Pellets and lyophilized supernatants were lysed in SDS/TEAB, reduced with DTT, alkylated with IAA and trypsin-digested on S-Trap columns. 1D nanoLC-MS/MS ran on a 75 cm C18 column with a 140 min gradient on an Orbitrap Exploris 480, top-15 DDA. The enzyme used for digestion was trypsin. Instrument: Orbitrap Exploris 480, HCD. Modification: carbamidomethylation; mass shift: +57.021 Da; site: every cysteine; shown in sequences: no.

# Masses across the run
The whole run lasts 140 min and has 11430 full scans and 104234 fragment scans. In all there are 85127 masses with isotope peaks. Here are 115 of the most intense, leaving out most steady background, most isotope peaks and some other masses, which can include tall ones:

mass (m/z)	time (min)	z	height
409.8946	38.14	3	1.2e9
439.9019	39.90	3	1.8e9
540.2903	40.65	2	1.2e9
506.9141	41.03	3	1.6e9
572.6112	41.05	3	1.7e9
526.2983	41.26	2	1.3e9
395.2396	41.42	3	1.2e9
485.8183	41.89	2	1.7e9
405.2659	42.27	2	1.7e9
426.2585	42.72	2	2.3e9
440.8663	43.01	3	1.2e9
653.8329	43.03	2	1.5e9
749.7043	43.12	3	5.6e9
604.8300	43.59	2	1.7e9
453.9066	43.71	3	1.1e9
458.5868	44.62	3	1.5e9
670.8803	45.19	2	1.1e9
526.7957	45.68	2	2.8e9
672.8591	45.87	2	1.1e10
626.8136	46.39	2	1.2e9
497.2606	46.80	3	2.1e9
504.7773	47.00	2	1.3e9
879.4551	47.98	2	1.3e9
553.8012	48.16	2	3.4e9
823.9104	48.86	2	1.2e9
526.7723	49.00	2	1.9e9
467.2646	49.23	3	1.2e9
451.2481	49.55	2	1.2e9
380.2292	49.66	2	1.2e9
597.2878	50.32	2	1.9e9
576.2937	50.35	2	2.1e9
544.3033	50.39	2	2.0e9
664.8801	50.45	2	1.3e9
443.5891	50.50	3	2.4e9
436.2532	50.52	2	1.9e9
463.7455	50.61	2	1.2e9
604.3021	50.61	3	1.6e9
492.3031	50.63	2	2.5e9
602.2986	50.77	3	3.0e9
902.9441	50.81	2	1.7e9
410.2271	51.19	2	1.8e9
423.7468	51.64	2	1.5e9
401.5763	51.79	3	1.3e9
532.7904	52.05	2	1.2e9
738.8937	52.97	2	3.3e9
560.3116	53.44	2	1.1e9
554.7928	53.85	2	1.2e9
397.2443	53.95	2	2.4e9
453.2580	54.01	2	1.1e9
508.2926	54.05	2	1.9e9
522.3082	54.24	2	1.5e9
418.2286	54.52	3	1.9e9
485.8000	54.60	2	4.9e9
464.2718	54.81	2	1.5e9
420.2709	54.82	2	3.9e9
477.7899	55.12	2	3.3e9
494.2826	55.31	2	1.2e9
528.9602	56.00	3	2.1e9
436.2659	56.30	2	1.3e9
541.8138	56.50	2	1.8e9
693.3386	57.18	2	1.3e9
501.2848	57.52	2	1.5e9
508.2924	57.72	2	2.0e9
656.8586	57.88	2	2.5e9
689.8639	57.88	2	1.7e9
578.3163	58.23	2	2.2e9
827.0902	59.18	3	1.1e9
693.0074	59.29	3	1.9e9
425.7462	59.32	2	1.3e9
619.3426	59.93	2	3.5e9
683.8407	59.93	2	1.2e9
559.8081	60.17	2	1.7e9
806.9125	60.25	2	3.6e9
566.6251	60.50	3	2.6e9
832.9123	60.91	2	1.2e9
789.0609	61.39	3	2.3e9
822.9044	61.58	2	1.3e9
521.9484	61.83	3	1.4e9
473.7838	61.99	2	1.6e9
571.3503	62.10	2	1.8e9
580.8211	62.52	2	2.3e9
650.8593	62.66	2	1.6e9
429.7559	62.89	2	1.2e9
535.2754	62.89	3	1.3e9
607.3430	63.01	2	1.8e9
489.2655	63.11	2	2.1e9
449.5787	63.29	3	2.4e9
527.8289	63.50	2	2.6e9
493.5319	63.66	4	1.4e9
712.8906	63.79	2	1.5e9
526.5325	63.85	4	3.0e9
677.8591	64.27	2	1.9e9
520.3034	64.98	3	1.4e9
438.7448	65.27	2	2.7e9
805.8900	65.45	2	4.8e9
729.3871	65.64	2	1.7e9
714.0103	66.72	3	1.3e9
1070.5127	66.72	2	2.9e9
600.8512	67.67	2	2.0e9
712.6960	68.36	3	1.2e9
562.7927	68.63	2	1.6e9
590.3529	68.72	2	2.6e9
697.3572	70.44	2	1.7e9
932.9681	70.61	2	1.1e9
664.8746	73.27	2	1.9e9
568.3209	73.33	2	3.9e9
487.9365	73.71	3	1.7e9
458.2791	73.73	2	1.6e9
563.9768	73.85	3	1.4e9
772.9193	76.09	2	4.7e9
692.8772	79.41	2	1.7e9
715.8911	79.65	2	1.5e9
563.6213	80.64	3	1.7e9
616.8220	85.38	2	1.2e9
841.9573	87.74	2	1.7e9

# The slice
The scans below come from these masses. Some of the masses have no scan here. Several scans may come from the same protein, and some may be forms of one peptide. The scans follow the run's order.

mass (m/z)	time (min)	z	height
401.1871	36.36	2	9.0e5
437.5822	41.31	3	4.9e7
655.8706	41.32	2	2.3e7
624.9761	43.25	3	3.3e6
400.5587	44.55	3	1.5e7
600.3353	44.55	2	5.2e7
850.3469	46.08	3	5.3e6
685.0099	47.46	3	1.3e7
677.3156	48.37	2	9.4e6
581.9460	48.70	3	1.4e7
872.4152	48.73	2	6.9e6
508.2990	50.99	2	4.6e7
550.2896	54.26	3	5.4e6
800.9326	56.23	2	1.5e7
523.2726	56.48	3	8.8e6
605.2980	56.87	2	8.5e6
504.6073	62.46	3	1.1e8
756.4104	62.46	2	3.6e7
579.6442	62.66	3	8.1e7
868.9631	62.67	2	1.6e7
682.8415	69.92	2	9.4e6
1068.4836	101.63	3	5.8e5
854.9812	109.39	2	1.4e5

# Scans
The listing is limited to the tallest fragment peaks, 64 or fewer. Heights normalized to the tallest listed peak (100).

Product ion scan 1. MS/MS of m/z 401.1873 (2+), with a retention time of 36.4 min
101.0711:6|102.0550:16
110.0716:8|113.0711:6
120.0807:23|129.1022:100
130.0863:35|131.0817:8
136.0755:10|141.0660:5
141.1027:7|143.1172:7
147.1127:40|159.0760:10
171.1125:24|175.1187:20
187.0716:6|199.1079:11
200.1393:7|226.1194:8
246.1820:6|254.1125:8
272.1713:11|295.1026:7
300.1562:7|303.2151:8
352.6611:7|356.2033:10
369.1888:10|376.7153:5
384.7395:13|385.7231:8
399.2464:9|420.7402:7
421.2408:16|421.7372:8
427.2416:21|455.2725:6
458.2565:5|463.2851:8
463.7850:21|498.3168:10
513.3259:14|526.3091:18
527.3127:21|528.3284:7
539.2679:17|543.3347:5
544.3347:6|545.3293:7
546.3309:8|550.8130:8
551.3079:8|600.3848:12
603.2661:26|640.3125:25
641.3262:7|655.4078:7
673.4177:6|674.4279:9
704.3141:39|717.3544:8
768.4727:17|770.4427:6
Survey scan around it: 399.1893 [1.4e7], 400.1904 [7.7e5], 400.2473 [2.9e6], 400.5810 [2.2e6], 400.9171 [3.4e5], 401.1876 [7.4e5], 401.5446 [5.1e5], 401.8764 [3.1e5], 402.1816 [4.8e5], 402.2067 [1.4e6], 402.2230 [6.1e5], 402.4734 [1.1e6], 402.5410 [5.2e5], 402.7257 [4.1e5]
Peptide: unknown

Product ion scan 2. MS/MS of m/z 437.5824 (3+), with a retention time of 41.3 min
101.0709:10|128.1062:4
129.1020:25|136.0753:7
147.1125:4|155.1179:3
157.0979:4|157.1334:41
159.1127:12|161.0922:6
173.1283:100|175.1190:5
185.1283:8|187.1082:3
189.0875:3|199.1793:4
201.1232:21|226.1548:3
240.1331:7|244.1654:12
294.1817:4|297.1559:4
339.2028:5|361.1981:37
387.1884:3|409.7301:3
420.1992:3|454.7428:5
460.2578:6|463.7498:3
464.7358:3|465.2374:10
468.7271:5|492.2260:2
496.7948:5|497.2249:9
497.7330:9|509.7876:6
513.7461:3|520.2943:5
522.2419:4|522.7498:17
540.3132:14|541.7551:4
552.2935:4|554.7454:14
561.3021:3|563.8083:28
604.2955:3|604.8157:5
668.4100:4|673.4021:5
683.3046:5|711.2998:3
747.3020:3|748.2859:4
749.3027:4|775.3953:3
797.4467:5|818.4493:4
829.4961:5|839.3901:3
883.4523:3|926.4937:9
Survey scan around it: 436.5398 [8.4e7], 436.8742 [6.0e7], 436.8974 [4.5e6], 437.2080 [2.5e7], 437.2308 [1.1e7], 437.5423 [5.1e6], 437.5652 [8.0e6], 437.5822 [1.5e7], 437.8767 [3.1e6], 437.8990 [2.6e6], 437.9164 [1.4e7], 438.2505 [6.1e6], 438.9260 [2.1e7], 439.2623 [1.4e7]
Peptide: AISLEEKPAQPK
Probability: 99%
From: Glucose-1-phosphate thymidylyltransferase (HMPREF2531_00326, A0A139LUF8, Bacteroides intestinalis)
Annotation: 147.1125: y1+, 244.1654: y2+, 540.3132: y5+, 668.4100: y6+, 797.4467: y7+, 926.4937: y8+, 463.7498: y8++, 520.2943: y9++, 563.8083: y10++, 185.1283: b2+, 129.1020: y1-H2O+, 226.1548: y2-H2O+, 454.7428: y8-H2O++, 157.1334: a2+, 297.1559: int. PAQ, 387.1884: int. EEK, 101.0709: imm. Q

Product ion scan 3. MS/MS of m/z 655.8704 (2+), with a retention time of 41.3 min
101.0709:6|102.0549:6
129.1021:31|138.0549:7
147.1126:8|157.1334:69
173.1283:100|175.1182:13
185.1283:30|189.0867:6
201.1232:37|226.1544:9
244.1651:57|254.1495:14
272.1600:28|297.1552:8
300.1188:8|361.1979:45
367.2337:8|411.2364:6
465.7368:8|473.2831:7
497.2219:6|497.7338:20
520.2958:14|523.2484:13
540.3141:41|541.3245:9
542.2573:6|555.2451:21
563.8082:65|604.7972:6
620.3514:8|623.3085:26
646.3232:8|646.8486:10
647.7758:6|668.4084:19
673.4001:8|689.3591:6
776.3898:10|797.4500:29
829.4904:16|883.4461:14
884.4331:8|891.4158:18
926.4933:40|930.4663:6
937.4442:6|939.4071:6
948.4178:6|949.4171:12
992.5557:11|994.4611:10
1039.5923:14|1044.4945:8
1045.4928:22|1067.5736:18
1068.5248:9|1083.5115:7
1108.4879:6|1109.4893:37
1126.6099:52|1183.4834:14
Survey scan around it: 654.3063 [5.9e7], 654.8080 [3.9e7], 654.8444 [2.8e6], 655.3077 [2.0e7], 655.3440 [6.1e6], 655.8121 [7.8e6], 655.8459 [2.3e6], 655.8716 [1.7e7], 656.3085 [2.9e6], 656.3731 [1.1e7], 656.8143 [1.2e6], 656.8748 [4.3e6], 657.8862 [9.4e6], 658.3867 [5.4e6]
The same neutral mass as scan 2, in a different charge state and at about the same time. The peaks in common include scan 2's y1+, y2+, y5+, y6+, y7+, y8+, y9++ and y10++.
Peptide: AISLEEKPAQPK
Probability: 99%
From: Glucose-1-phosphate thymidylyltransferase (HMPREF2531_00326, A0A139LUF8, Bacteroides intestinalis)
Annotation: 147.1126: y1+, 244.1651: y2+, 540.3141: y5+, 668.4084: y6+, 797.4500: y7+, 926.4933: y8+, 520.2958: y9++, 1126.6099: y10+, 563.8082: y10++, 620.3514: y11++, 185.1283: b2+, 272.1600: b3+, 1067.5736: b10+, 129.1021: y1-H2O+, 226.1544: y2-H2O+, 254.1495: b3-H2O+, 367.2337: b4-H2O+, 157.1334: a2+, 173.1283: int. IS-CO, 201.1232: int. IS, 297.1552: int. PAQ, 101.0709: imm. Q, 102.0549: imm. E

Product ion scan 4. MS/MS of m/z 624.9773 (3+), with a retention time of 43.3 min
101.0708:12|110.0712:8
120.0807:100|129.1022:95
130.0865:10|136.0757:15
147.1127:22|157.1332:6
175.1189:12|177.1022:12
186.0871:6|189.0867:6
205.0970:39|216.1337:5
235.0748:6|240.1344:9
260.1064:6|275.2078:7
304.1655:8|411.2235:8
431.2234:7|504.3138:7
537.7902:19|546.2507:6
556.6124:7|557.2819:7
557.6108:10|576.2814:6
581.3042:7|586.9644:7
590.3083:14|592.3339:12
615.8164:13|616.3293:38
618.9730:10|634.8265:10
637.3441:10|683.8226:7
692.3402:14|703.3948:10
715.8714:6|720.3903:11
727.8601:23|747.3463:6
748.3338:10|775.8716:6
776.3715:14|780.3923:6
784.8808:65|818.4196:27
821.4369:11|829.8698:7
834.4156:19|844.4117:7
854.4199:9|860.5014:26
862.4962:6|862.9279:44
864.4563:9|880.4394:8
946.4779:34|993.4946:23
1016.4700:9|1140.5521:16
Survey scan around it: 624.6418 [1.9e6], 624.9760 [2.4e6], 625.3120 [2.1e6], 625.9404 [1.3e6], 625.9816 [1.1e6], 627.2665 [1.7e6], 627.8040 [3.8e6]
Peptide: FGVNADKFGDTSETQKK with an M+1 precursor
Probability: 99%
From: HTH domain-containing protein (BT_4630, Q89YV1, Bacteroides thetaiotaomicron)
Annotation: 147.1127: y1+, 275.2078: y2+, 504.3138: y4+, 720.3903: y6+, 821.4369: y7+, 411.2235: y7++, 1140.5521: y10+, 634.8265: y11++, 692.3402: y12++, 727.8601: y13++, 784.8808: y14++, 834.4156: y15++, 556.6124: y15+++, 862.9279: y16++, 205.0970: b2+, 304.1655: b3+, 129.1022: y1-H2O+, 130.0865: y1-NH3+, 616.3293: y5-NH3+, 683.8226: y12-NH3++, 775.8716: y14-H2O++, 776.3715: y14-NH3++, 854.4199: y16-NH3++, 177.1022: a2+, 618.9730: prec-NH3+++, 186.0871: int. NA, 189.0867: int. TS, 101.0708: imm. Q, 120.0807: imm. F

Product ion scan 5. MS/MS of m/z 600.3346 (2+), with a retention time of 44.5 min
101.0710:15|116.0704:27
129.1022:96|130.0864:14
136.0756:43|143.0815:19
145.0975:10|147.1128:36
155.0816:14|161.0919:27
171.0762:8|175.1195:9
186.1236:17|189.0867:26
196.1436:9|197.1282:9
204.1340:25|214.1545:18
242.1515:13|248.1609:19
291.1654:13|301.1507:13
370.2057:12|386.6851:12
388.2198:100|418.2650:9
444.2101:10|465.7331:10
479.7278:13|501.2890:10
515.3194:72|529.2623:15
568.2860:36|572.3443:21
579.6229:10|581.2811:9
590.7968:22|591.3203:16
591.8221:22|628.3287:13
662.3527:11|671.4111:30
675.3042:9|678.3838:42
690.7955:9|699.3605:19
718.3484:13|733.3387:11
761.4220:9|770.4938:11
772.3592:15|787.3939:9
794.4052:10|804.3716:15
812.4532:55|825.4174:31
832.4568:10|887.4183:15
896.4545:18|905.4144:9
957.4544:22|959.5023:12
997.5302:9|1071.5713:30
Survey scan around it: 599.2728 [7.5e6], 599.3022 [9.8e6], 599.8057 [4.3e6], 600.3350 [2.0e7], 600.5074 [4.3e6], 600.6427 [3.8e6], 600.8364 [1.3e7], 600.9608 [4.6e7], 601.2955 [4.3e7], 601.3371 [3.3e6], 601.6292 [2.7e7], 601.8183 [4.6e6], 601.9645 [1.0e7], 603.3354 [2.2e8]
Peptide: KGDEVVALPSGK
Probability: 99%
From: Sulfate adenylyltransferase subunit 1 (cysN, A0A412Y9H0, Bacteroides intestinalis)
Annotation: 147.1128: y1+, 204.1340: y2+, 291.1654: y3+, 388.2198: y4+, 572.3443: y6+, 671.4111: y7+, 1071.5713: y11+, 186.1236: b2+, 301.1507: b3+, 529.2623: b5+, 628.3287: b6+, 699.3605: b7+, 812.4532: b8+, 129.1022: y1-H2O+, 130.0864: y1-NH3+, 370.2057: y4-H2O+, 997.5302: y10-NH3+, 591.8221: prec-NH3++
Looks chimeric with: STTDKAEATAM[+15.9949]YPGITK (3+, m/z 600.96): 189.0867: b2+, 248.1609: y2+, 418.2650: y4+, 515.3194: y5+, 678.3838: y6+, 733.3387: b7+, 804.3716: b8+, 825.4174: y7+, 896.4545: y8+

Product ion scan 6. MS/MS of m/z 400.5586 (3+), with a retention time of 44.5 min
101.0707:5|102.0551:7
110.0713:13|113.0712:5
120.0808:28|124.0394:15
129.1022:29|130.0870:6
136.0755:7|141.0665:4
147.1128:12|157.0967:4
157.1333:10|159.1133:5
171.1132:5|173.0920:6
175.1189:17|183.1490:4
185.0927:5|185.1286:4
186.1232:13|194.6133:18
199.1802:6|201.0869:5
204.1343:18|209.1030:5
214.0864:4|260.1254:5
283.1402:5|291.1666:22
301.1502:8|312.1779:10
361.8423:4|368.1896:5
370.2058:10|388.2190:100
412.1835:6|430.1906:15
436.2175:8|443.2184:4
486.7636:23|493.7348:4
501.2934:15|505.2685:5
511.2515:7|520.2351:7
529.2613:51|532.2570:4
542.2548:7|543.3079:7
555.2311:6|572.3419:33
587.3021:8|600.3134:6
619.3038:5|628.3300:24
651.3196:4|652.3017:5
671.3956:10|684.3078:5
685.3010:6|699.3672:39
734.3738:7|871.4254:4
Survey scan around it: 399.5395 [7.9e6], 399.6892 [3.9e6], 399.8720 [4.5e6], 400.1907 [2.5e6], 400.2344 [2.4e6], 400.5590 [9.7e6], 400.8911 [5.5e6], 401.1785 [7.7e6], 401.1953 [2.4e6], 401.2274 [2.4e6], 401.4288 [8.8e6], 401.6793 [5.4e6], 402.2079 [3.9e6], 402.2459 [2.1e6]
Same neutral mass as scan 5, at another charge and at about the same time. Recurring here: that scan's b5+, b6+, b7+, y1+, y2+, y3+, y4+ and y6+.
Peptide: KGDEVVALPSGK
Probability: 99%
From: Sulfate adenylyltransferase subunit 1 (cysN, A0A412Y9H0, Bacteroides intestinalis)
Annotation: 147.1128: y1+, 204.1343: y2+, 291.1666: y3+, 388.2190: y4+, 194.6133: y4++, 572.3419: y6+, 186.1232: b2+, 301.1502: b3+, 430.1906: b4+, 529.2613: b5+, 628.3300: b6+, 699.3672: b7+, 129.1022: y1-H2O+, 130.0870: y1-NH3+, 370.2058: y4-H2O+, 283.1402: b3-H2O+, 412.1835: b4-H2O+, 511.2515: b5-H2O+, 157.0967: int. PS-CO, 157.1333: int. AL-CO, 171.1132: int. VA, 185.0927: int. PS, 185.1286: int. AL, 102.0551: imm. E

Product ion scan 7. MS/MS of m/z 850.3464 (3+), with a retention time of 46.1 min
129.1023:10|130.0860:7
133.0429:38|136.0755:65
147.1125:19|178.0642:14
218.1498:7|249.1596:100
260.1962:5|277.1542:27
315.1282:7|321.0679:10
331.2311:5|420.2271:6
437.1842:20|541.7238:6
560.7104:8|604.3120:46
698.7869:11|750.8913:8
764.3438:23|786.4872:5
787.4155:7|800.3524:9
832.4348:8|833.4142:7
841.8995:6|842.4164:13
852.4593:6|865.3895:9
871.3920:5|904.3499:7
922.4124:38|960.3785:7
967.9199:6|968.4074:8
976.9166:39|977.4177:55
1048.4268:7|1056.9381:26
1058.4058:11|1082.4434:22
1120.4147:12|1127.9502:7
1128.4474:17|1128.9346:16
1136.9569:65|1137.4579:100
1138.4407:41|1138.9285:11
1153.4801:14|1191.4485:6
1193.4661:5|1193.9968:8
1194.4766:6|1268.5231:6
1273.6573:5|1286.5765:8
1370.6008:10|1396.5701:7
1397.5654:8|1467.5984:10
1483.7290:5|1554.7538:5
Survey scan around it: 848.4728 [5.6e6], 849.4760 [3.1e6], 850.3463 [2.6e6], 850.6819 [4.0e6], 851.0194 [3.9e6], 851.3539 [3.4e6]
Peptide: YICCPNRTDTDACGTCPSCIK
Probability: 99%
From: DNA polymerase III subunit delta (DWX27_10875, A0AAQ0LPX4, Bacteroides intestinalis)
Annotation: 147.1125: y1+, 260.1962: y2+, 420.2271: y3+, 604.3120: y5+, 764.3438: y6+, 865.3895: y7+, 922.4124: y8+, 1082.4434: y9+, 541.7238: y9++, 1153.4801: y10+, 976.9166: y17++, 1056.9381: y18++, 1136.9569: y19++, 277.1542: b2+, 437.1842: b3+, 1396.5701: b11+, 698.7869: b11++, 1467.5984: b12+, 129.1023: y1-H2O+, 130.0860: y1-NH3+, 967.9199: y17-H2O++, 968.4074: y17-NH3++, 1127.9502: y19-H2O++, 1048.4268: b8-NH3+, 249.1596: a2+, 321.0679: int. CC, 133.0429: imm. C(cam), 136.0755: imm. Y, 977.4177: y17++ M+1, 1128.4474: y19-H2O++ M+1, 1137.4579: y19++ M+1, 1397.5654: b11+ M+1
Looks chimeric with: AENLSQNIDRNDLAK (2+, m/z 850.93): 218.1498: y2+, 315.1282: b3+, 331.2311: y3+, 1273.6573: y11+, 1554.7538: b14+

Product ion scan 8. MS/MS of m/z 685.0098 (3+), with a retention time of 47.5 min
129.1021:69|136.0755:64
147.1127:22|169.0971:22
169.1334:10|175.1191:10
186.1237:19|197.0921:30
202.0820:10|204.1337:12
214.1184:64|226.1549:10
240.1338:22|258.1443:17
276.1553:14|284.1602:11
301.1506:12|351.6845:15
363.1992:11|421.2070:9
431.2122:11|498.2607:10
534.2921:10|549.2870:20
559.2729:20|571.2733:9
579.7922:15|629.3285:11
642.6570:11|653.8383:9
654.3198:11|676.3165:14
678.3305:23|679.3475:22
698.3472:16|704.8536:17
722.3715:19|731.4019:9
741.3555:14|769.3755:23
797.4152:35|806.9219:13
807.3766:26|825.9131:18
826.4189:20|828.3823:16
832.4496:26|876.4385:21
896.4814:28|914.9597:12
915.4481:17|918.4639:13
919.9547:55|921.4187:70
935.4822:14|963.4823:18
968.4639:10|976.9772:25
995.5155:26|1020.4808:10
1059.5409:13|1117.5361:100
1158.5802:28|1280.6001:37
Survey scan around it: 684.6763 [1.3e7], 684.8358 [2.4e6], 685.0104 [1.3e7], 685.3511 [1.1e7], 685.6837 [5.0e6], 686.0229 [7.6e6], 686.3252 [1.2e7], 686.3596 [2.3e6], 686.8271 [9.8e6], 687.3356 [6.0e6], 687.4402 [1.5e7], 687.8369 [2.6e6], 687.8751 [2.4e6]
Peptide: VNSTLEKYPVNEESSVEK with an M+1 precursor
Probability: 99%
From: HTH domain-containing protein (BT_4630, Q89YV1, Bacteroides thetaiotaomicron)
Annotation: 147.1127: y1+, 276.1553: y2+, 549.2870: y5+, 678.3305: y6+, 807.3766: y7+, 921.4187: y8+, 1020.4808: y9+, 1117.5361: y10+, 559.2729: y10++, 1280.6001: y11+, 704.8536: y12++, 769.3755: y13++, 825.9131: y14++, 876.4385: y15++, 919.9547: y16++, 976.9772: y17++, 214.1184: b2+, 301.1506: b3+, 935.4822: b8+, 129.1021: y1-H2O+, 258.1443: y2-H2O+, 968.4639: y17-NH3++, 197.0921: b2-NH3+, 498.2607: b5-NH3+, 918.4639: b8-NH3+, 186.1237: a2+, 202.0820: int. NS, 421.2070: int. EKY, 431.2122: int. STLE, 534.2921: int. LEKY, 136.0755: imm. Y, 826.4189: y14++ M+1

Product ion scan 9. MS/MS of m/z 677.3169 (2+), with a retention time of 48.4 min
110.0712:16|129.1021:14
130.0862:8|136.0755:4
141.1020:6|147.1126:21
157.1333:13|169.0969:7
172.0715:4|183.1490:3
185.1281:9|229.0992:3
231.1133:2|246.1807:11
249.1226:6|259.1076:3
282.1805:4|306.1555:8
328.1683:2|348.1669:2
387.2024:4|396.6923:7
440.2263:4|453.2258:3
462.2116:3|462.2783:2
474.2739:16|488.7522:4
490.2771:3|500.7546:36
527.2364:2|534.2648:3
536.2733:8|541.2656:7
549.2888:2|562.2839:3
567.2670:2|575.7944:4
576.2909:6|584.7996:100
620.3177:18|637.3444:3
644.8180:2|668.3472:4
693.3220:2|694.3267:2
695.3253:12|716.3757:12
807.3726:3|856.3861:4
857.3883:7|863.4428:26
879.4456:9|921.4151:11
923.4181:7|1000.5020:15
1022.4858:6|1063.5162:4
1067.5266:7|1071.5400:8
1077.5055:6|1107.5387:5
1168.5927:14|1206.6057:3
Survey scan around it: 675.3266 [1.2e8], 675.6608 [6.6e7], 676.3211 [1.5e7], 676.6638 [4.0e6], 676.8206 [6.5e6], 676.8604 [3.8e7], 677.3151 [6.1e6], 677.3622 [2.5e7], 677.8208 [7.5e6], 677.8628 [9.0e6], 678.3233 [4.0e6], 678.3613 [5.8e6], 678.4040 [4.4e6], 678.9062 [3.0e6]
Peptide: EFGVNEESSVEK
Probability: 90%
From: HTH domain-containing protein (BT_4630, Q89YV1, Bacteroides thetaiotaomicron)
Annotation: 147.1126: y1+, 549.2888: y5+, 807.3726: y7+, 921.4151: y8+, 1077.5055: y10+, 129.1021: y1-H2O+, 130.0862: y1-NH3+, 259.1076: b2-H2O+, 249.1226: a2+
Looks chimeric with: LAPAHFNQPMVK (2+, m/z 676.86): 185.1281: b2+, 246.1807: y2+, 282.1805: b3+, 474.2739: y4+, 490.2771: b5+, 637.3444: b6+, 716.3757: y6+, 863.4428: y7+, 879.4456: b8+, 1000.5020: y8+, 1071.5400: y9+, 1107.5387: b10+, 1168.5927: y10+, 1206.6057: b11+

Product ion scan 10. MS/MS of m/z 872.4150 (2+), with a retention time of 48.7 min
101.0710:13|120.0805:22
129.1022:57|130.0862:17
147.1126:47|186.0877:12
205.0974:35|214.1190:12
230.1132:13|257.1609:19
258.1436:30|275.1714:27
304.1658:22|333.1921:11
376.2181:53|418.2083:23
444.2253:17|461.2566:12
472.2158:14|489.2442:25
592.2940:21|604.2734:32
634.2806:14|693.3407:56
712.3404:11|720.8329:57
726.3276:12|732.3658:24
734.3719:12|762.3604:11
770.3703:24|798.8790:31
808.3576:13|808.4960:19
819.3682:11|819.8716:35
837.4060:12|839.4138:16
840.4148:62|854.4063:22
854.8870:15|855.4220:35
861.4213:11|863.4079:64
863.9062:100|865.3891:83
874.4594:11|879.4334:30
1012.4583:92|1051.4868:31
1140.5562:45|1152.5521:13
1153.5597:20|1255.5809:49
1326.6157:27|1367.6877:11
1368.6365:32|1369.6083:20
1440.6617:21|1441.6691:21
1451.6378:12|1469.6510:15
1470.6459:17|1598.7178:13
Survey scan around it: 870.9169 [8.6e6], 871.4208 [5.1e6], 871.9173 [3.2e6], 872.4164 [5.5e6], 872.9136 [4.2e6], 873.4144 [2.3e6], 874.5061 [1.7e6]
Peptide: FGVNADKFGDTSETQK
Probability: 99%
From: HTH domain-containing protein (BT_4630, Q89YV1, Bacteroides thetaiotaomicron)
Annotation: 147.1126: y1+, 275.1714: y2+, 376.2181: y3+, 592.2940: y5+, 693.3407: y6+, 865.3891: y8+, 1012.4583: y9+, 1140.5562: y10+, 1255.5809: y11+, 1326.6157: y12+, 1440.6617: y13+, 720.8329: y13++, 770.3703: y14++, 798.8790: y15++, 205.0974: b2+, 304.1658: b3+, 418.2083: b4+, 489.2442: b5+, 604.2734: b6+, 732.3658: b7+, 879.4334: b8+, 1051.4868: b10+, 1469.6510: b14+, 129.1022: y1-H2O+, 130.0862: y1-NH3+, 257.1609: y2-H2O+, 258.1436: y2-NH3+, 472.2158: b5-NH3+, 861.4213: b8-H2O+, 1451.6378: b14-H2O+, 726.3276: b14-H2O++, 1441.6691: a14+, 863.4079: prec-H2O++, 863.9062: prec-NH3++, 186.0877: int. NA, 214.1190: int. VN, 230.1132: int. TQ, 333.1921: int. KFG, 101.0710: imm. Q, 120.0805: imm. F, 1470.6459: b14+ M+1

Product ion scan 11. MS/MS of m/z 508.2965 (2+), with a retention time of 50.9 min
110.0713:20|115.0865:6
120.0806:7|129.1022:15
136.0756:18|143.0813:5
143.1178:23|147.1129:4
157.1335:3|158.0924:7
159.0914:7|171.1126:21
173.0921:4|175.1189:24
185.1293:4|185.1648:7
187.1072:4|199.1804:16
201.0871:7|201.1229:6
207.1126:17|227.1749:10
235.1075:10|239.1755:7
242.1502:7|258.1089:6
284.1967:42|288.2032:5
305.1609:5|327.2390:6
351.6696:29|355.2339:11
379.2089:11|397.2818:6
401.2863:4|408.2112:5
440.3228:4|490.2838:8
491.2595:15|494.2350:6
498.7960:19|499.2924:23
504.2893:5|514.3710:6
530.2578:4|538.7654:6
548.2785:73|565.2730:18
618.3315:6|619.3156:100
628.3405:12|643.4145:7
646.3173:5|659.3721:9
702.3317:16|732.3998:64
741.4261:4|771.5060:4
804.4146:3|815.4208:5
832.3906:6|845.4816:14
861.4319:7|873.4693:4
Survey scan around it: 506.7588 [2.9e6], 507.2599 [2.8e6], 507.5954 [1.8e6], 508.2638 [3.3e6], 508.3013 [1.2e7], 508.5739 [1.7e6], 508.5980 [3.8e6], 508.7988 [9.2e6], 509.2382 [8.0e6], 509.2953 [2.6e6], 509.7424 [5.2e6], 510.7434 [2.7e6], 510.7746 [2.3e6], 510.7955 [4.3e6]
Peptide: GIILAGGSATR
Probability: 99%
From: Glucose-1-phosphate thymidylyltransferase (HMPREF2531_00326, A0A139LUF8, Bacteroides intestinalis)
Annotation: 175.1189: y1+, 491.2595: y5+, 548.2785: y6+, 619.3156: y7+, 732.3998: y8+, 845.4816: y9+, 171.1126: b2+, 284.1967: b3+, 397.2818: b4+, 158.0924: y1-NH3+, 143.1178: a2+, 499.2924: prec-H2O++, 157.1335: int. LA-CO, 173.0921: int. AT, 185.1293: int. LA, 199.1804: int. II-CO, 227.1749: int. II, 242.1502: int. LAG, 355.2339: int. ILAG
Looks chimeric with: AYLVNTGWNGSGKR (3+, m/z 508.26): 235.1075: b2+, 504.2893: y5+, 618.3315: y6+, 804.4146: y7+, 861.4319: y8+

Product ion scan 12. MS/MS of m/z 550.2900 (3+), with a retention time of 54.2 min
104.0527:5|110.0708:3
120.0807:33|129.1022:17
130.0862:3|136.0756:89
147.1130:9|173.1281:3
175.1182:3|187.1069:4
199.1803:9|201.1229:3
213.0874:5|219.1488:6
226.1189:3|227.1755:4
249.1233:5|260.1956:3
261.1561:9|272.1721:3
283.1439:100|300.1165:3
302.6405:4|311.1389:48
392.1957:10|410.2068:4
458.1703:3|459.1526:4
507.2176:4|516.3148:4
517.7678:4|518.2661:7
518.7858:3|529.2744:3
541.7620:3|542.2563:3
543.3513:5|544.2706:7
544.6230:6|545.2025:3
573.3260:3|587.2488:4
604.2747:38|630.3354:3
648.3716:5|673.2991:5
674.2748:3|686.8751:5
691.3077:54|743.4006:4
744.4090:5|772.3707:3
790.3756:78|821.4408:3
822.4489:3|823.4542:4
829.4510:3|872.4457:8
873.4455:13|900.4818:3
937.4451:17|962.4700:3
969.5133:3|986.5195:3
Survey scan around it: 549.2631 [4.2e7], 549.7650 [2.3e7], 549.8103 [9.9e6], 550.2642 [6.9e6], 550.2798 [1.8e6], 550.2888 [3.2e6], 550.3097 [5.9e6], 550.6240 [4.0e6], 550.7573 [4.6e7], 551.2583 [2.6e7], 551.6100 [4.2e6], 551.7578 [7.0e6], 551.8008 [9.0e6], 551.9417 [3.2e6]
Peptide: EFLDKDEQKDLLR
Probability: 90%
From: Sulfate adenylyltransferase subunit 1 (cysN, A0A412Y9H0, Bacteroides intestinalis)
Annotation: 175.1182: y1+, 516.3148: y4+, 630.3354: y10++, 686.8751: y11++, 249.1233: a2+, 544.6230: prec-NH3+++, 120.0807: imm. F
Looks chimeric with: YFVSPDMNK (2+, m/z 550.76): 147.1130: y1+, 261.1561: y2+, 311.1389: b2+, 392.1957: y3+, 410.2068: b3+, 604.2747: y5+, 691.3077: y6+, 790.3756: y7+, 937.4451: y8+

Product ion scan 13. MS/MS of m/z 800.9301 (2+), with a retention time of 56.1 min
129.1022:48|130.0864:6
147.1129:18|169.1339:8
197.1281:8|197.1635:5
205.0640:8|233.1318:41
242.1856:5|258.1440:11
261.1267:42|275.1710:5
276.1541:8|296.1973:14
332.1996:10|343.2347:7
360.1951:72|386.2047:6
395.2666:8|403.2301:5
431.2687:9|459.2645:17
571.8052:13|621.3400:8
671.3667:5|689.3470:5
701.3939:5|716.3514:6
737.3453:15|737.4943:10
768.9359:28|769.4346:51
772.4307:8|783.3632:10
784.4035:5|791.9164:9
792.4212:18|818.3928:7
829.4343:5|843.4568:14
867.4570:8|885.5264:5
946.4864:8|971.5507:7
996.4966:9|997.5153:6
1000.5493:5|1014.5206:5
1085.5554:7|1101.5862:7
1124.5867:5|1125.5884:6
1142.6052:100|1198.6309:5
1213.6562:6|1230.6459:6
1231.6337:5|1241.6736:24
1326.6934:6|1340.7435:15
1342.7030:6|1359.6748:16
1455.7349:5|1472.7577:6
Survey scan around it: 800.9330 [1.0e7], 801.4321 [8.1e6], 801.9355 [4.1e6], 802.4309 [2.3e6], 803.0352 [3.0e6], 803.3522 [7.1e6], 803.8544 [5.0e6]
Peptide: KIEETDIANALQQK
Probability: 99%
From: DNA polymerase III subunit delta (DWX27_10875, A0AAQ0LPX4, Bacteroides intestinalis)
Annotation: 147.1129: y1+, 275.1710: y2+, 403.2301: y3+, 701.3939: y6+, 772.4307: y7+, 885.5264: y8+, 1000.5493: y9+, 1101.5862: y10+, 1230.6459: y11+, 1359.6748: y12+, 1472.7577: y13+, 242.1856: b2+, 716.3514: b6+, 829.4343: b7+, 1014.5206: b9+, 1085.5554: b10+, 1198.6309: b11+, 1326.6934: b12+, 129.1022: y1-H2O+, 130.0864: y1-NH3+, 258.1440: y2-NH3+, 386.2047: y3-NH3+, 1455.7349: y13-NH3+, 996.4966: b9-H2O+, 343.2347: a3+, 791.9164: prec-H2O++, 792.4212: prec-NH3++
Looks chimeric with: M[+15.9949]IVVPVKEGENIEK (2+, m/z 800.94): 261.1267: b2+, 276.1541: y2+, 360.1951: b3+, 459.2645: b4+, 689.3470: y6+, 818.3928: y7+, 946.4864: y8+, 1142.6052: y10+, 1241.6736: y11+, 1340.7435: y12+

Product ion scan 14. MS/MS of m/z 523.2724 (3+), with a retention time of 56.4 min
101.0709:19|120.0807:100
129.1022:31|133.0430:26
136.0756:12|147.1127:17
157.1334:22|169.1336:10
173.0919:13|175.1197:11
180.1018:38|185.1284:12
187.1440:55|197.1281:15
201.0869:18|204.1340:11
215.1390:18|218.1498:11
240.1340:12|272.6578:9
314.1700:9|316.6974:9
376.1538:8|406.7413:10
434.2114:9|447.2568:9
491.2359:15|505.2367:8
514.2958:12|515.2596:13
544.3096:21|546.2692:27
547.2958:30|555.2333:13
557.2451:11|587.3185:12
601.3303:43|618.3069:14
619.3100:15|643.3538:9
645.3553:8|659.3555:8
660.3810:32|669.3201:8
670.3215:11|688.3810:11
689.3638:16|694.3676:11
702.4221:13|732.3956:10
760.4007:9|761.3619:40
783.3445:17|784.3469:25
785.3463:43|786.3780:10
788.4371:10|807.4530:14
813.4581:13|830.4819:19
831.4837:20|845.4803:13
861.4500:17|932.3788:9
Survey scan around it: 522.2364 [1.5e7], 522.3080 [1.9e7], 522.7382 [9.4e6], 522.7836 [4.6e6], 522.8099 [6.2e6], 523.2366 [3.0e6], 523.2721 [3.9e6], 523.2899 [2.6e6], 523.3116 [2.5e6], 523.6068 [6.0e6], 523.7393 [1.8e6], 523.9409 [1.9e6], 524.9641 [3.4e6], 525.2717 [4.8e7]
Peptide: IPHAQLFCGPSGVGK
Probability: 99%
From: DNA polymerase III subunit delta (DWX27_10875, A0AAQ0LPX4, Bacteroides intestinalis)
Annotation: 147.1127: y1+, 204.1340: y2+, 447.2568: y5+, 544.3096: y6+, 272.6578: y6++, 601.3303: y7+, 761.3619: y8+, 547.2958: b5+, 660.3810: b6+, 807.4530: b7+, 129.1022: y1-H2O+, 643.3538: b6-NH3+, 434.2114: int. PHAQ, 694.3676: int. PHAQLF, 101.0709: imm. Q, 120.0807: imm. F, 133.0430: imm. C(cam)

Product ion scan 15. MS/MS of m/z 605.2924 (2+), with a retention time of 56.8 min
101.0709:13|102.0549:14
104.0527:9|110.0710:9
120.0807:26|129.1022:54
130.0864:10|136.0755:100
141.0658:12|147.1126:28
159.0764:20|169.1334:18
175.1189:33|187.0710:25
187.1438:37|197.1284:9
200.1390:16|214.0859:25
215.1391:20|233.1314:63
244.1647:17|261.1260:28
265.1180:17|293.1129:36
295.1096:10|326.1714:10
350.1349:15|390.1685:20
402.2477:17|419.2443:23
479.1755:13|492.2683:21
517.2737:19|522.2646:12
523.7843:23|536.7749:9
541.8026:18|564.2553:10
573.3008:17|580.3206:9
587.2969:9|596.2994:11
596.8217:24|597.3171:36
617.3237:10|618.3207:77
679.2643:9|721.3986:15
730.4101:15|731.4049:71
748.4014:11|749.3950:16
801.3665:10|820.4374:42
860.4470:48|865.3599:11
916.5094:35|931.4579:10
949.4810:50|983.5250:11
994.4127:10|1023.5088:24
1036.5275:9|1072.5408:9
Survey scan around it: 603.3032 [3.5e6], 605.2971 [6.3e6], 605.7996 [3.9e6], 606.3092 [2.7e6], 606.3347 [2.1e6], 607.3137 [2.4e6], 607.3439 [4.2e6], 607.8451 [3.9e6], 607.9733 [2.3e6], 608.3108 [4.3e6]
Peptide: GEYEITDLNR
Probability: 99%
From: Glucose-1-phosphate thymidylyltransferase (HMPREF2531_00326, A0A139LUF8, Bacteroides intestinalis)
Annotation: 175.1189: y1+, 402.2477: y3+, 517.2737: y4+, 618.3207: y5+, 731.4049: y6+, 860.4470: y7+, 1023.5088: y8+, 187.0710: b2+, 350.1349: b3+, 479.1755: b4+, 159.0764: a2+, 102.0549: imm. E, 136.0755: imm. Y

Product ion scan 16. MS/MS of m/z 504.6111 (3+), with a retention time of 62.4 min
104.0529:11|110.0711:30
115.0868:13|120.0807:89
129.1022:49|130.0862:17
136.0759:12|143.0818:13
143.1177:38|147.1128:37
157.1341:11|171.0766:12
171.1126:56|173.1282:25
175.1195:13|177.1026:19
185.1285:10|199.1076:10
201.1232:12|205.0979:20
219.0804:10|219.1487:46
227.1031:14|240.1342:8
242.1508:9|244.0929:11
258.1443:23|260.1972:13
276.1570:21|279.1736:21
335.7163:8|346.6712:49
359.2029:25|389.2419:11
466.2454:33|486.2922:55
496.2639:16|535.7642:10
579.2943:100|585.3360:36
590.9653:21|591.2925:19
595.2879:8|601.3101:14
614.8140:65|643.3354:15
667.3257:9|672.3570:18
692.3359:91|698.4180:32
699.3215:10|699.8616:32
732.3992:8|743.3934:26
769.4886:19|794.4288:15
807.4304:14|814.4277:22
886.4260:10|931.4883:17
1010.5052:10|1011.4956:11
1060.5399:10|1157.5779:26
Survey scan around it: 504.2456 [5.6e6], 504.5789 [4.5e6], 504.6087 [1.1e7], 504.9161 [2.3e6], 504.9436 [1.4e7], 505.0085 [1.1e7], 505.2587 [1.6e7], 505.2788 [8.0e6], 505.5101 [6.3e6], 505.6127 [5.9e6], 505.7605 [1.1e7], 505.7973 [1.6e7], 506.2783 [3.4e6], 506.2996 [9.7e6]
Peptide: LGIAPEHYEIIEK
Probability: 90%
From: Sulfate adenylyltransferase subunit 1 (cysN, A0A412Y9H0, Bacteroides intestinalis)
Annotation: 147.1128: y1+, 276.1570: y2+, 389.2419: y3+, 794.4288: y6+, 931.4883: y7+, 466.2454: y7++, 1060.5399: y8+, 1157.5779: y9+, 579.2943: y9++, 614.8140: y10++, 699.8616: y12++, 171.1126: b2+, 1010.5052: b9+, 129.1022: y1-H2O+, 130.0862: y1-NH3+, 258.1443: y2-H2O+, 143.1177: a2+, 242.1508: int. GIA, 110.0711: imm. H, 136.0759: imm. Y
Looks chimeric with: TVREVLAAADPELK (3+, m/z 504.62): 201.1232: b2+, 260.1972: y2+, 486.2922: y4+, 585.3360: b5+, 672.3570: y6+, 698.4180: b6+, 743.3934: y7+, 814.4277: y8+

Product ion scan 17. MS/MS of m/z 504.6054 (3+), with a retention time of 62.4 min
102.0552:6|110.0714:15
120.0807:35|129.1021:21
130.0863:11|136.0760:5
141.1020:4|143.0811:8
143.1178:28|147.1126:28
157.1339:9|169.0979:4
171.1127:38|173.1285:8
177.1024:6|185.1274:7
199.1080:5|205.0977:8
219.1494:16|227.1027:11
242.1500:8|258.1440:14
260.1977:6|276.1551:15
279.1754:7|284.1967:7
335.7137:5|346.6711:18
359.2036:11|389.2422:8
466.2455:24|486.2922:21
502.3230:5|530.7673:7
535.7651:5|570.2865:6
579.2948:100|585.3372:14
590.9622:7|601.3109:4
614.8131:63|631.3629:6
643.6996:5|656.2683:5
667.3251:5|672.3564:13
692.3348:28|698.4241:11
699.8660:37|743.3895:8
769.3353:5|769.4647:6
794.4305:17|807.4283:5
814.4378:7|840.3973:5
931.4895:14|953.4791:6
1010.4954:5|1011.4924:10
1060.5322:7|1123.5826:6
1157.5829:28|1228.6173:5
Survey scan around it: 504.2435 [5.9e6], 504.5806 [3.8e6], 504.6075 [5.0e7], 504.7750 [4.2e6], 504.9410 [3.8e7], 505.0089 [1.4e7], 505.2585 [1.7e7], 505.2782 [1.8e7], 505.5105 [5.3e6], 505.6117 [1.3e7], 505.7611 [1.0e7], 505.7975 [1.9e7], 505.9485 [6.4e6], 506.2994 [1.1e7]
The same precursor as scan 16 and at about the same time. Recurring here: scan 16's y6+, y7+, y7++, y8+, y9+, y9++, y10++ and y12++.
Peptide: LGIAPEHYEIIEK
Probability: 90%
From: Sulfate adenylyltransferase subunit 1 (cysN, A0A412Y9H0, Bacteroides intestinalis)
Annotation: 147.1126: y1+, 276.1551: y2+, 389.2422: y3+, 502.3230: y4+, 631.3629: y5+, 794.4305: y6+, 931.4895: y7+, 466.2455: y7++, 1060.5322: y8+, 530.7673: y8++, 1157.5829: y9+, 579.2948: y9++, 1228.6173: y10+, 614.8131: y10++, 699.8660: y12++, 171.1127: b2+, 284.1967: b3+, 1010.4954: b9+, 1123.5826: b10+, 129.1021: y1-H2O+, 130.0863: y1-NH3+, 258.1440: y2-H2O+, 570.2865: y9-H2O++, 143.1178: a2+, 141.1020: int. AP-CO, 157.1339: int. IA-CO, 169.0979: int. AP, 185.1274: int. IA, 199.1080: int. PE-CO, 227.1027: int. PE, 242.1500: int. GIA, 656.2683: int. PEHYE, 102.0552: imm. E, 110.0714: imm. H, 136.0760: imm. Y
Looks chimeric with: TVREVLAAADPELK (3+, m/z 504.62): 260.1977: y2+, 486.2922: y4+, 585.3372: b5+, 672.3564: y6+, 743.3895: y7+

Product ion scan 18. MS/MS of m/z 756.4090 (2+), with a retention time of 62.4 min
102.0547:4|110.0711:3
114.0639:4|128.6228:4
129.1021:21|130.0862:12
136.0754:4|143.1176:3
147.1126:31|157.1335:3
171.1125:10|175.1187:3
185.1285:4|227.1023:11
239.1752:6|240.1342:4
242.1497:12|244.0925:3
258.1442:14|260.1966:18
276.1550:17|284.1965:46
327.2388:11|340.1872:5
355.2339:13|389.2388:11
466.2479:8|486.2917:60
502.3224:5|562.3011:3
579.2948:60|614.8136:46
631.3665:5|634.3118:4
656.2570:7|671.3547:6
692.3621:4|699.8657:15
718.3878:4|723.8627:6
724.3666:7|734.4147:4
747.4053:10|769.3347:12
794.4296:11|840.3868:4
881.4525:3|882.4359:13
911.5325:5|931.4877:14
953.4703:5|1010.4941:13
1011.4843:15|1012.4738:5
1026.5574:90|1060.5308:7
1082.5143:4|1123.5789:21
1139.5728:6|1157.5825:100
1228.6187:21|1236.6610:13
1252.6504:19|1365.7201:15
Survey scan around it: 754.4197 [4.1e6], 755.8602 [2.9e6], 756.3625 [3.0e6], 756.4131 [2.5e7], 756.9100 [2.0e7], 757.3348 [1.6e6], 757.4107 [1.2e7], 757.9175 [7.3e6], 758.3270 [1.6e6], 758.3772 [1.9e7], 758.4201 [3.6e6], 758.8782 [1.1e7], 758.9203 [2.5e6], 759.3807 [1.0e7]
Same neutral mass as scan 16, at another charge and at about the same time. Shared peaks include scan 16's y6+, y7+, y7++, y8+, y9+, y9++, y10++ and y12++.
Peptide: LGIAPEHYEIIEK
Probability: 99%
From: Sulfate adenylyltransferase subunit 1 (cysN, A0A412Y9H0, Bacteroides intestinalis)
Annotation: 147.1126: y1+, 276.1550: y2+, 389.2388: y3+, 502.3224: y4+, 631.3665: y5+, 794.4296: y6+, 931.4877: y7+, 466.2479: y7++, 1060.5308: y8+, 1157.5825: y9+, 579.2948: y9++, 1228.6187: y10+, 614.8136: y10++, 671.3547: y11++, 699.8657: y12++, 171.1125: b2+, 284.1965: b3+, 355.2339: b4+, 718.3878: b7+, 881.4525: b8+, 1010.4941: b9+, 1123.5789: b10+, 1236.6610: b11+, 129.1021: y1-H2O+, 130.0862: y1-NH3+, 258.1442: y2-H2O+, 1139.5728: y9-H2O+, 143.1176: a2+, 327.2388: a4+, 747.4053: prec-H2O++, 157.1335: int. IA-CO, 185.1285: int. IA, 227.1023: int. PE, 242.1497: int. GIA, 102.0547: imm. E, 110.0711: imm. H, 136.0754: imm. Y
Looks chimeric with: TVREVLAAADPELK (2+, m/z 756.43): 260.1966: y2+, 486.2917: y4+, 911.5325: b9+, 1026.5574: b10+, 1252.6504: b12+

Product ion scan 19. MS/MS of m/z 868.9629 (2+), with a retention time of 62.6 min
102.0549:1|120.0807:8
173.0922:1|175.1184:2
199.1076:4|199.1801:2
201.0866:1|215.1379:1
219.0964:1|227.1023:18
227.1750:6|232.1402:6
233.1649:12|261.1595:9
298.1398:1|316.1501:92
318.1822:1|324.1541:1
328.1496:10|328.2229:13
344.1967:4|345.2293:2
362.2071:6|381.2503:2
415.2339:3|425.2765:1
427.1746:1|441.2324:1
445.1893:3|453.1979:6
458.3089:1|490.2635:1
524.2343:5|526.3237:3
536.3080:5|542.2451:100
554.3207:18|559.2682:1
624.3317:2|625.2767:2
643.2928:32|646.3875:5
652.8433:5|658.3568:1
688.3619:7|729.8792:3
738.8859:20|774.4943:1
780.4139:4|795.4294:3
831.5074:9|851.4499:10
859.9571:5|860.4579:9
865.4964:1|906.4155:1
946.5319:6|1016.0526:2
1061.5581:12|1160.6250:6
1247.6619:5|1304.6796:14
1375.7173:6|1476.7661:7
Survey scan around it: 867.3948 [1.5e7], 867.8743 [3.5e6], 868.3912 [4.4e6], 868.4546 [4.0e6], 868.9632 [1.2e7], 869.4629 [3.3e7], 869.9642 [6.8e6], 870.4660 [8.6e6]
Peptide: FLTAGSVDDGKSTLIGR
Probability: 99%
From: Sulfate adenylyltransferase subunit 1 (cysN, A0A412Y9H0, Bacteroides intestinalis)
Annotation: 175.1184: y1+, 232.1402: y2+, 458.3089: y4+, 646.3875: y6+, 831.5074: y8+, 946.5319: y9+, 1061.5581: y10+, 1160.6250: y11+, 1247.6619: y12+, 624.3317: y12++, 1304.6796: y13+, 652.8433: y13++, 1375.7173: y14+, 688.3619: y14++, 1476.7661: y15+, 738.8859: y15++, 795.4294: y16++, 261.1595: b2+, 362.2071: b3+, 490.2635: b5+, 906.4155: b9+, 729.8792: y15-H2O++, 344.1967: b3-H2O+, 415.2339: b4-H2O+, 658.3568: b7-H2O+, 233.1649: a2+, 859.9571: prec-H2O++, 328.2229: int. TLI, 120.0807: imm. F, 860.4579: prec-H2O++ M+1

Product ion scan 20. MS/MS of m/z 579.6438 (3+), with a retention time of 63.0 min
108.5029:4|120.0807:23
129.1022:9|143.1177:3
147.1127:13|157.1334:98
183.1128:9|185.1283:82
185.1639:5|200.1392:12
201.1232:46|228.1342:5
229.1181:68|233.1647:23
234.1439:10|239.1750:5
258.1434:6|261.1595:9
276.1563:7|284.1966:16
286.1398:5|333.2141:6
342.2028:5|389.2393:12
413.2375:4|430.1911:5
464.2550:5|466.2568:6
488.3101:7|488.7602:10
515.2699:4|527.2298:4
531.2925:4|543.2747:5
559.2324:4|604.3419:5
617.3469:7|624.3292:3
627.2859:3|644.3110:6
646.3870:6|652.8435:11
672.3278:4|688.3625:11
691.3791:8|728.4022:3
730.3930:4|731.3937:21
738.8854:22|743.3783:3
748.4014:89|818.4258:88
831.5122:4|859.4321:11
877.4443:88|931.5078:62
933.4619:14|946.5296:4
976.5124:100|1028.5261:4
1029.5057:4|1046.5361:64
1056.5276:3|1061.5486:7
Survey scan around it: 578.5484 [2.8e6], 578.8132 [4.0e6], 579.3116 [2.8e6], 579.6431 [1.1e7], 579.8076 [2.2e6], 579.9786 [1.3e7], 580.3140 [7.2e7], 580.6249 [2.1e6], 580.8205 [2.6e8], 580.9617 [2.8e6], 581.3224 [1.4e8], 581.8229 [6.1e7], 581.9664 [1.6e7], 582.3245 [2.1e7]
Same neutral mass as scan 19, at another charge and at about the same time. The peaks in common include that scan's b2+, y6+, y9+, y10+, y12++, y13++, y14++ and y15++.
Peptide: FLTAGSVDDGKSTLIGR
Probability: 90%
From: Sulfate adenylyltransferase subunit 1 (cysN, A0A412Y9H0, Bacteroides intestinalis)
Annotation: 646.3870: y6+, 946.5296: y9+, 1061.5486: y10+, 624.3292: y12++, 652.8435: y13++, 688.3625: y14++, 738.8854: y15++, 261.1595: b2+, 233.1647: a2+, 120.0807: imm. F

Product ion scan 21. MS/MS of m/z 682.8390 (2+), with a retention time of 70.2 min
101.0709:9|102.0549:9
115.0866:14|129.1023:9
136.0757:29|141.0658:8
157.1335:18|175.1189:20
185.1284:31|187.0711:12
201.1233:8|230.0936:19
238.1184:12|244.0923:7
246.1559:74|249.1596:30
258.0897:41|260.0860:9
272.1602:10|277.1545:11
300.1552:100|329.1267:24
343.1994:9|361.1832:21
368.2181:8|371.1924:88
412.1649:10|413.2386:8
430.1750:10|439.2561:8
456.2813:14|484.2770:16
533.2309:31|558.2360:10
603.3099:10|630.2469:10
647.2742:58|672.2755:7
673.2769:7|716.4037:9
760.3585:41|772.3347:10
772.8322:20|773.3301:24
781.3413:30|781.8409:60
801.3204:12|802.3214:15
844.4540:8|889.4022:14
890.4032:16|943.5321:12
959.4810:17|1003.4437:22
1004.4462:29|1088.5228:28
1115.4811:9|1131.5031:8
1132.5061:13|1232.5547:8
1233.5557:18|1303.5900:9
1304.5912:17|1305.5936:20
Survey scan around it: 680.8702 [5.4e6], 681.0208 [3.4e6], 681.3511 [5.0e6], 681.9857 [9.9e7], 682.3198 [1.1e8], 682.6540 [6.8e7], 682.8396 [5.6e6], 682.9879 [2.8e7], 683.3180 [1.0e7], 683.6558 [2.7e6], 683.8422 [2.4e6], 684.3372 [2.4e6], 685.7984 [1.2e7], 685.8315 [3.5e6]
Peptide: LYEDQLDALER
Probability: 45%
Alternatives: IYEDQLDALER, probability 45%
From: Sulfate adenylyltransferase subunit 1 (cysN, A0A412Y9H0, Bacteroides intestinalis)
Annotation, taking the likeliest candidate: 175.1189: y1+, 603.3099: y5+, 844.4540: y7+, 959.4810: y8+, 1088.5228: y9+, 277.1545: b2+, 249.1596: a2+, 101.0709: imm. Q, 102.0549: imm. E, 136.0757: imm. Y
Looks chimeric with: ADIALPCATQNELNGDDAR (3+, m/z 681.99): 187.0711: b2+, 246.1559: y2+, 300.1552: b3+, 361.1832: y3+, 371.1924: b4+, 484.2770: b5+, 533.2309: y5+, 647.2742: y6+, 760.3585: y7+, 889.4022: y8+, 1003.4437: y9+, 1131.5031: y10+, 1232.5547: y11+, 1303.5900: y12+

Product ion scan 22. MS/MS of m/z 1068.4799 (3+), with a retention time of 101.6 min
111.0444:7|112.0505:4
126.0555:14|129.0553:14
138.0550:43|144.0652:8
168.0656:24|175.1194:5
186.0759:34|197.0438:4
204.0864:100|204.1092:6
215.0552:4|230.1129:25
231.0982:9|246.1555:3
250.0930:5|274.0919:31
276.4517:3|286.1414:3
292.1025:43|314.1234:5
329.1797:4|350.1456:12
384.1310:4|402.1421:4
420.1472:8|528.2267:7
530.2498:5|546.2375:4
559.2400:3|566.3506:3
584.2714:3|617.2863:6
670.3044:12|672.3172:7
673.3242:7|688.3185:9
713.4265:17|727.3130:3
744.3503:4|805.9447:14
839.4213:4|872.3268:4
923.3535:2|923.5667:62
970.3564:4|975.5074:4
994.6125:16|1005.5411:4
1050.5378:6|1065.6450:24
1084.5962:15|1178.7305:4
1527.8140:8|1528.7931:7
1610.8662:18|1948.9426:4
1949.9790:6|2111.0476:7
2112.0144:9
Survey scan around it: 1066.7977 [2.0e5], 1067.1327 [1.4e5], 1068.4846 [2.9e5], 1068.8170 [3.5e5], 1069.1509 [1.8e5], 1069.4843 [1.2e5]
Peptide: no confident match

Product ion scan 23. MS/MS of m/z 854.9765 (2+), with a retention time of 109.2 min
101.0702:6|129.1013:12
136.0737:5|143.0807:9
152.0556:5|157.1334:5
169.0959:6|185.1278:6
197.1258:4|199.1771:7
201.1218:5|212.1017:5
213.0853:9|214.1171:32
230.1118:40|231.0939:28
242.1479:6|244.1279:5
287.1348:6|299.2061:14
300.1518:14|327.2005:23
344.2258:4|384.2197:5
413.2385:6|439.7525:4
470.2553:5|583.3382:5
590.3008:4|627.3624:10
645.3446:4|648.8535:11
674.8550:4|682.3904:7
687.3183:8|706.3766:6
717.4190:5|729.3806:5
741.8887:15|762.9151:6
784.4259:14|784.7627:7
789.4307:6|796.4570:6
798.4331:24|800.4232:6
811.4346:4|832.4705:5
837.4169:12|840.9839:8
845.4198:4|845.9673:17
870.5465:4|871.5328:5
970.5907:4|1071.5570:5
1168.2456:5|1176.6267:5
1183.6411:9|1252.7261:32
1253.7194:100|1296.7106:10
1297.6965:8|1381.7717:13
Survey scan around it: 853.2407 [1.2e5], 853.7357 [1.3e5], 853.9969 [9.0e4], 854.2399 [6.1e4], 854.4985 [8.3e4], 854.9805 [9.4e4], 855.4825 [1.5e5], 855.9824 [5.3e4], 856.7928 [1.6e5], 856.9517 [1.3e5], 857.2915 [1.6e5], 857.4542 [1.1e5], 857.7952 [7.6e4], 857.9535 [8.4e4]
Peptide: none found

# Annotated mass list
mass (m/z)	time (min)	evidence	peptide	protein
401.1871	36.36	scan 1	unknown	-
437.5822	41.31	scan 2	AISLEEKPAQPK	Glucose-1-phosphate thymidylyltransferase (A0A139LUF8)
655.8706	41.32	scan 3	AISLEEKPAQPK	Glucose-1-phosphate thymidylyltransferase (A0A139LUF8)
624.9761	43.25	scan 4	FGVNADKFGDTSETQKK with an M+1 precursor	HTH domain-containing protein (Q89YV1)
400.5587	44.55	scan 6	KGDEVVALPSGK	cysN
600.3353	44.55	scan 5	KGDEVVALPSGK	cysN
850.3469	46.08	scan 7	YICCPNRTDTDACGTCPSCIK	DNA polymerase III subunit delta (A0AAQ0LPX4)
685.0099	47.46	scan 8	VNSTLEKYPVNEESSVEK with an M+1 precursor	HTH domain-containing protein (Q89YV1)
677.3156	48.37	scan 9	EFGVNEESSVEK	HTH domain-containing protein (Q89YV1)
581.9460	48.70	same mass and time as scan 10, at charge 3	FGVNADKFGDTSETQK	HTH domain-containing protein (Q89YV1)
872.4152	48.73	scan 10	FGVNADKFGDTSETQK	HTH domain-containing protein (Q89YV1)
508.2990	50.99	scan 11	GIILAGGSATR	Glucose-1-phosphate thymidylyltransferase (A0A139LUF8)
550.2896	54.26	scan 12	EFLDKDEQKDLLR	cysN
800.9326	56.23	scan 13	KIEETDIANALQQK	DNA polymerase III subunit delta (A0AAQ0LPX4)
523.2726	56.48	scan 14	IPHAQLFCGPSGVGK	DNA polymerase III subunit delta (A0AAQ0LPX4)
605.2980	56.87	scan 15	GEYEITDLNR	Glucose-1-phosphate thymidylyltransferase (A0A139LUF8)
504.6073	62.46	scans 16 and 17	LGIAPEHYEIIEK	cysN
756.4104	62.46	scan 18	LGIAPEHYEIIEK	cysN
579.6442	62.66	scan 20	FLTAGSVDDGKSTLIGR	cysN
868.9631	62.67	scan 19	FLTAGSVDDGKSTLIGR	cysN
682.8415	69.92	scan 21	LYEDQLDALER (I or L uncertain)	cysN
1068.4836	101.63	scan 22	unknown	-
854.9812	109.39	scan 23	unknown	-

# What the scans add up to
- Scans 2, 3, 11 and 15: 3 peptides of Glucose-1-phosphate thymidylyltransferase (HMPREF2531_00326, A0A139LUF8, Bacteroides intestinalis). These scans cover residues 3-13, 154-165 and 193-202 of its 290 residues.
- Scans 4, 8, 9 and 10: 4 peptides of HTH domain-containing protein (BT_4630, Q89YV1, Bacteroides thetaiotaomicron). These scans cover residues 397-414 and 421-449 of its 513 residues.
- Scans 5, 6, 12, 16, 17, 18, 19, 20 and 21: 5 peptides of Sulfate adenylyltransferase subunit 1 (cysN, A0A412Y9H0, Bacteroides intestinalis). These scans cover residues 11-40, 48-58, 267-278 and 459-471 of its 487 residues.
- Scans 7, 13 and 14: 3 peptides of DNA polymerase III subunit delta (DWX27_10875, A0AAQ0LPX4, Bacteroides intestinalis). These scans cover residues 25-39, 49-69 and 206-219 of its 372 residues.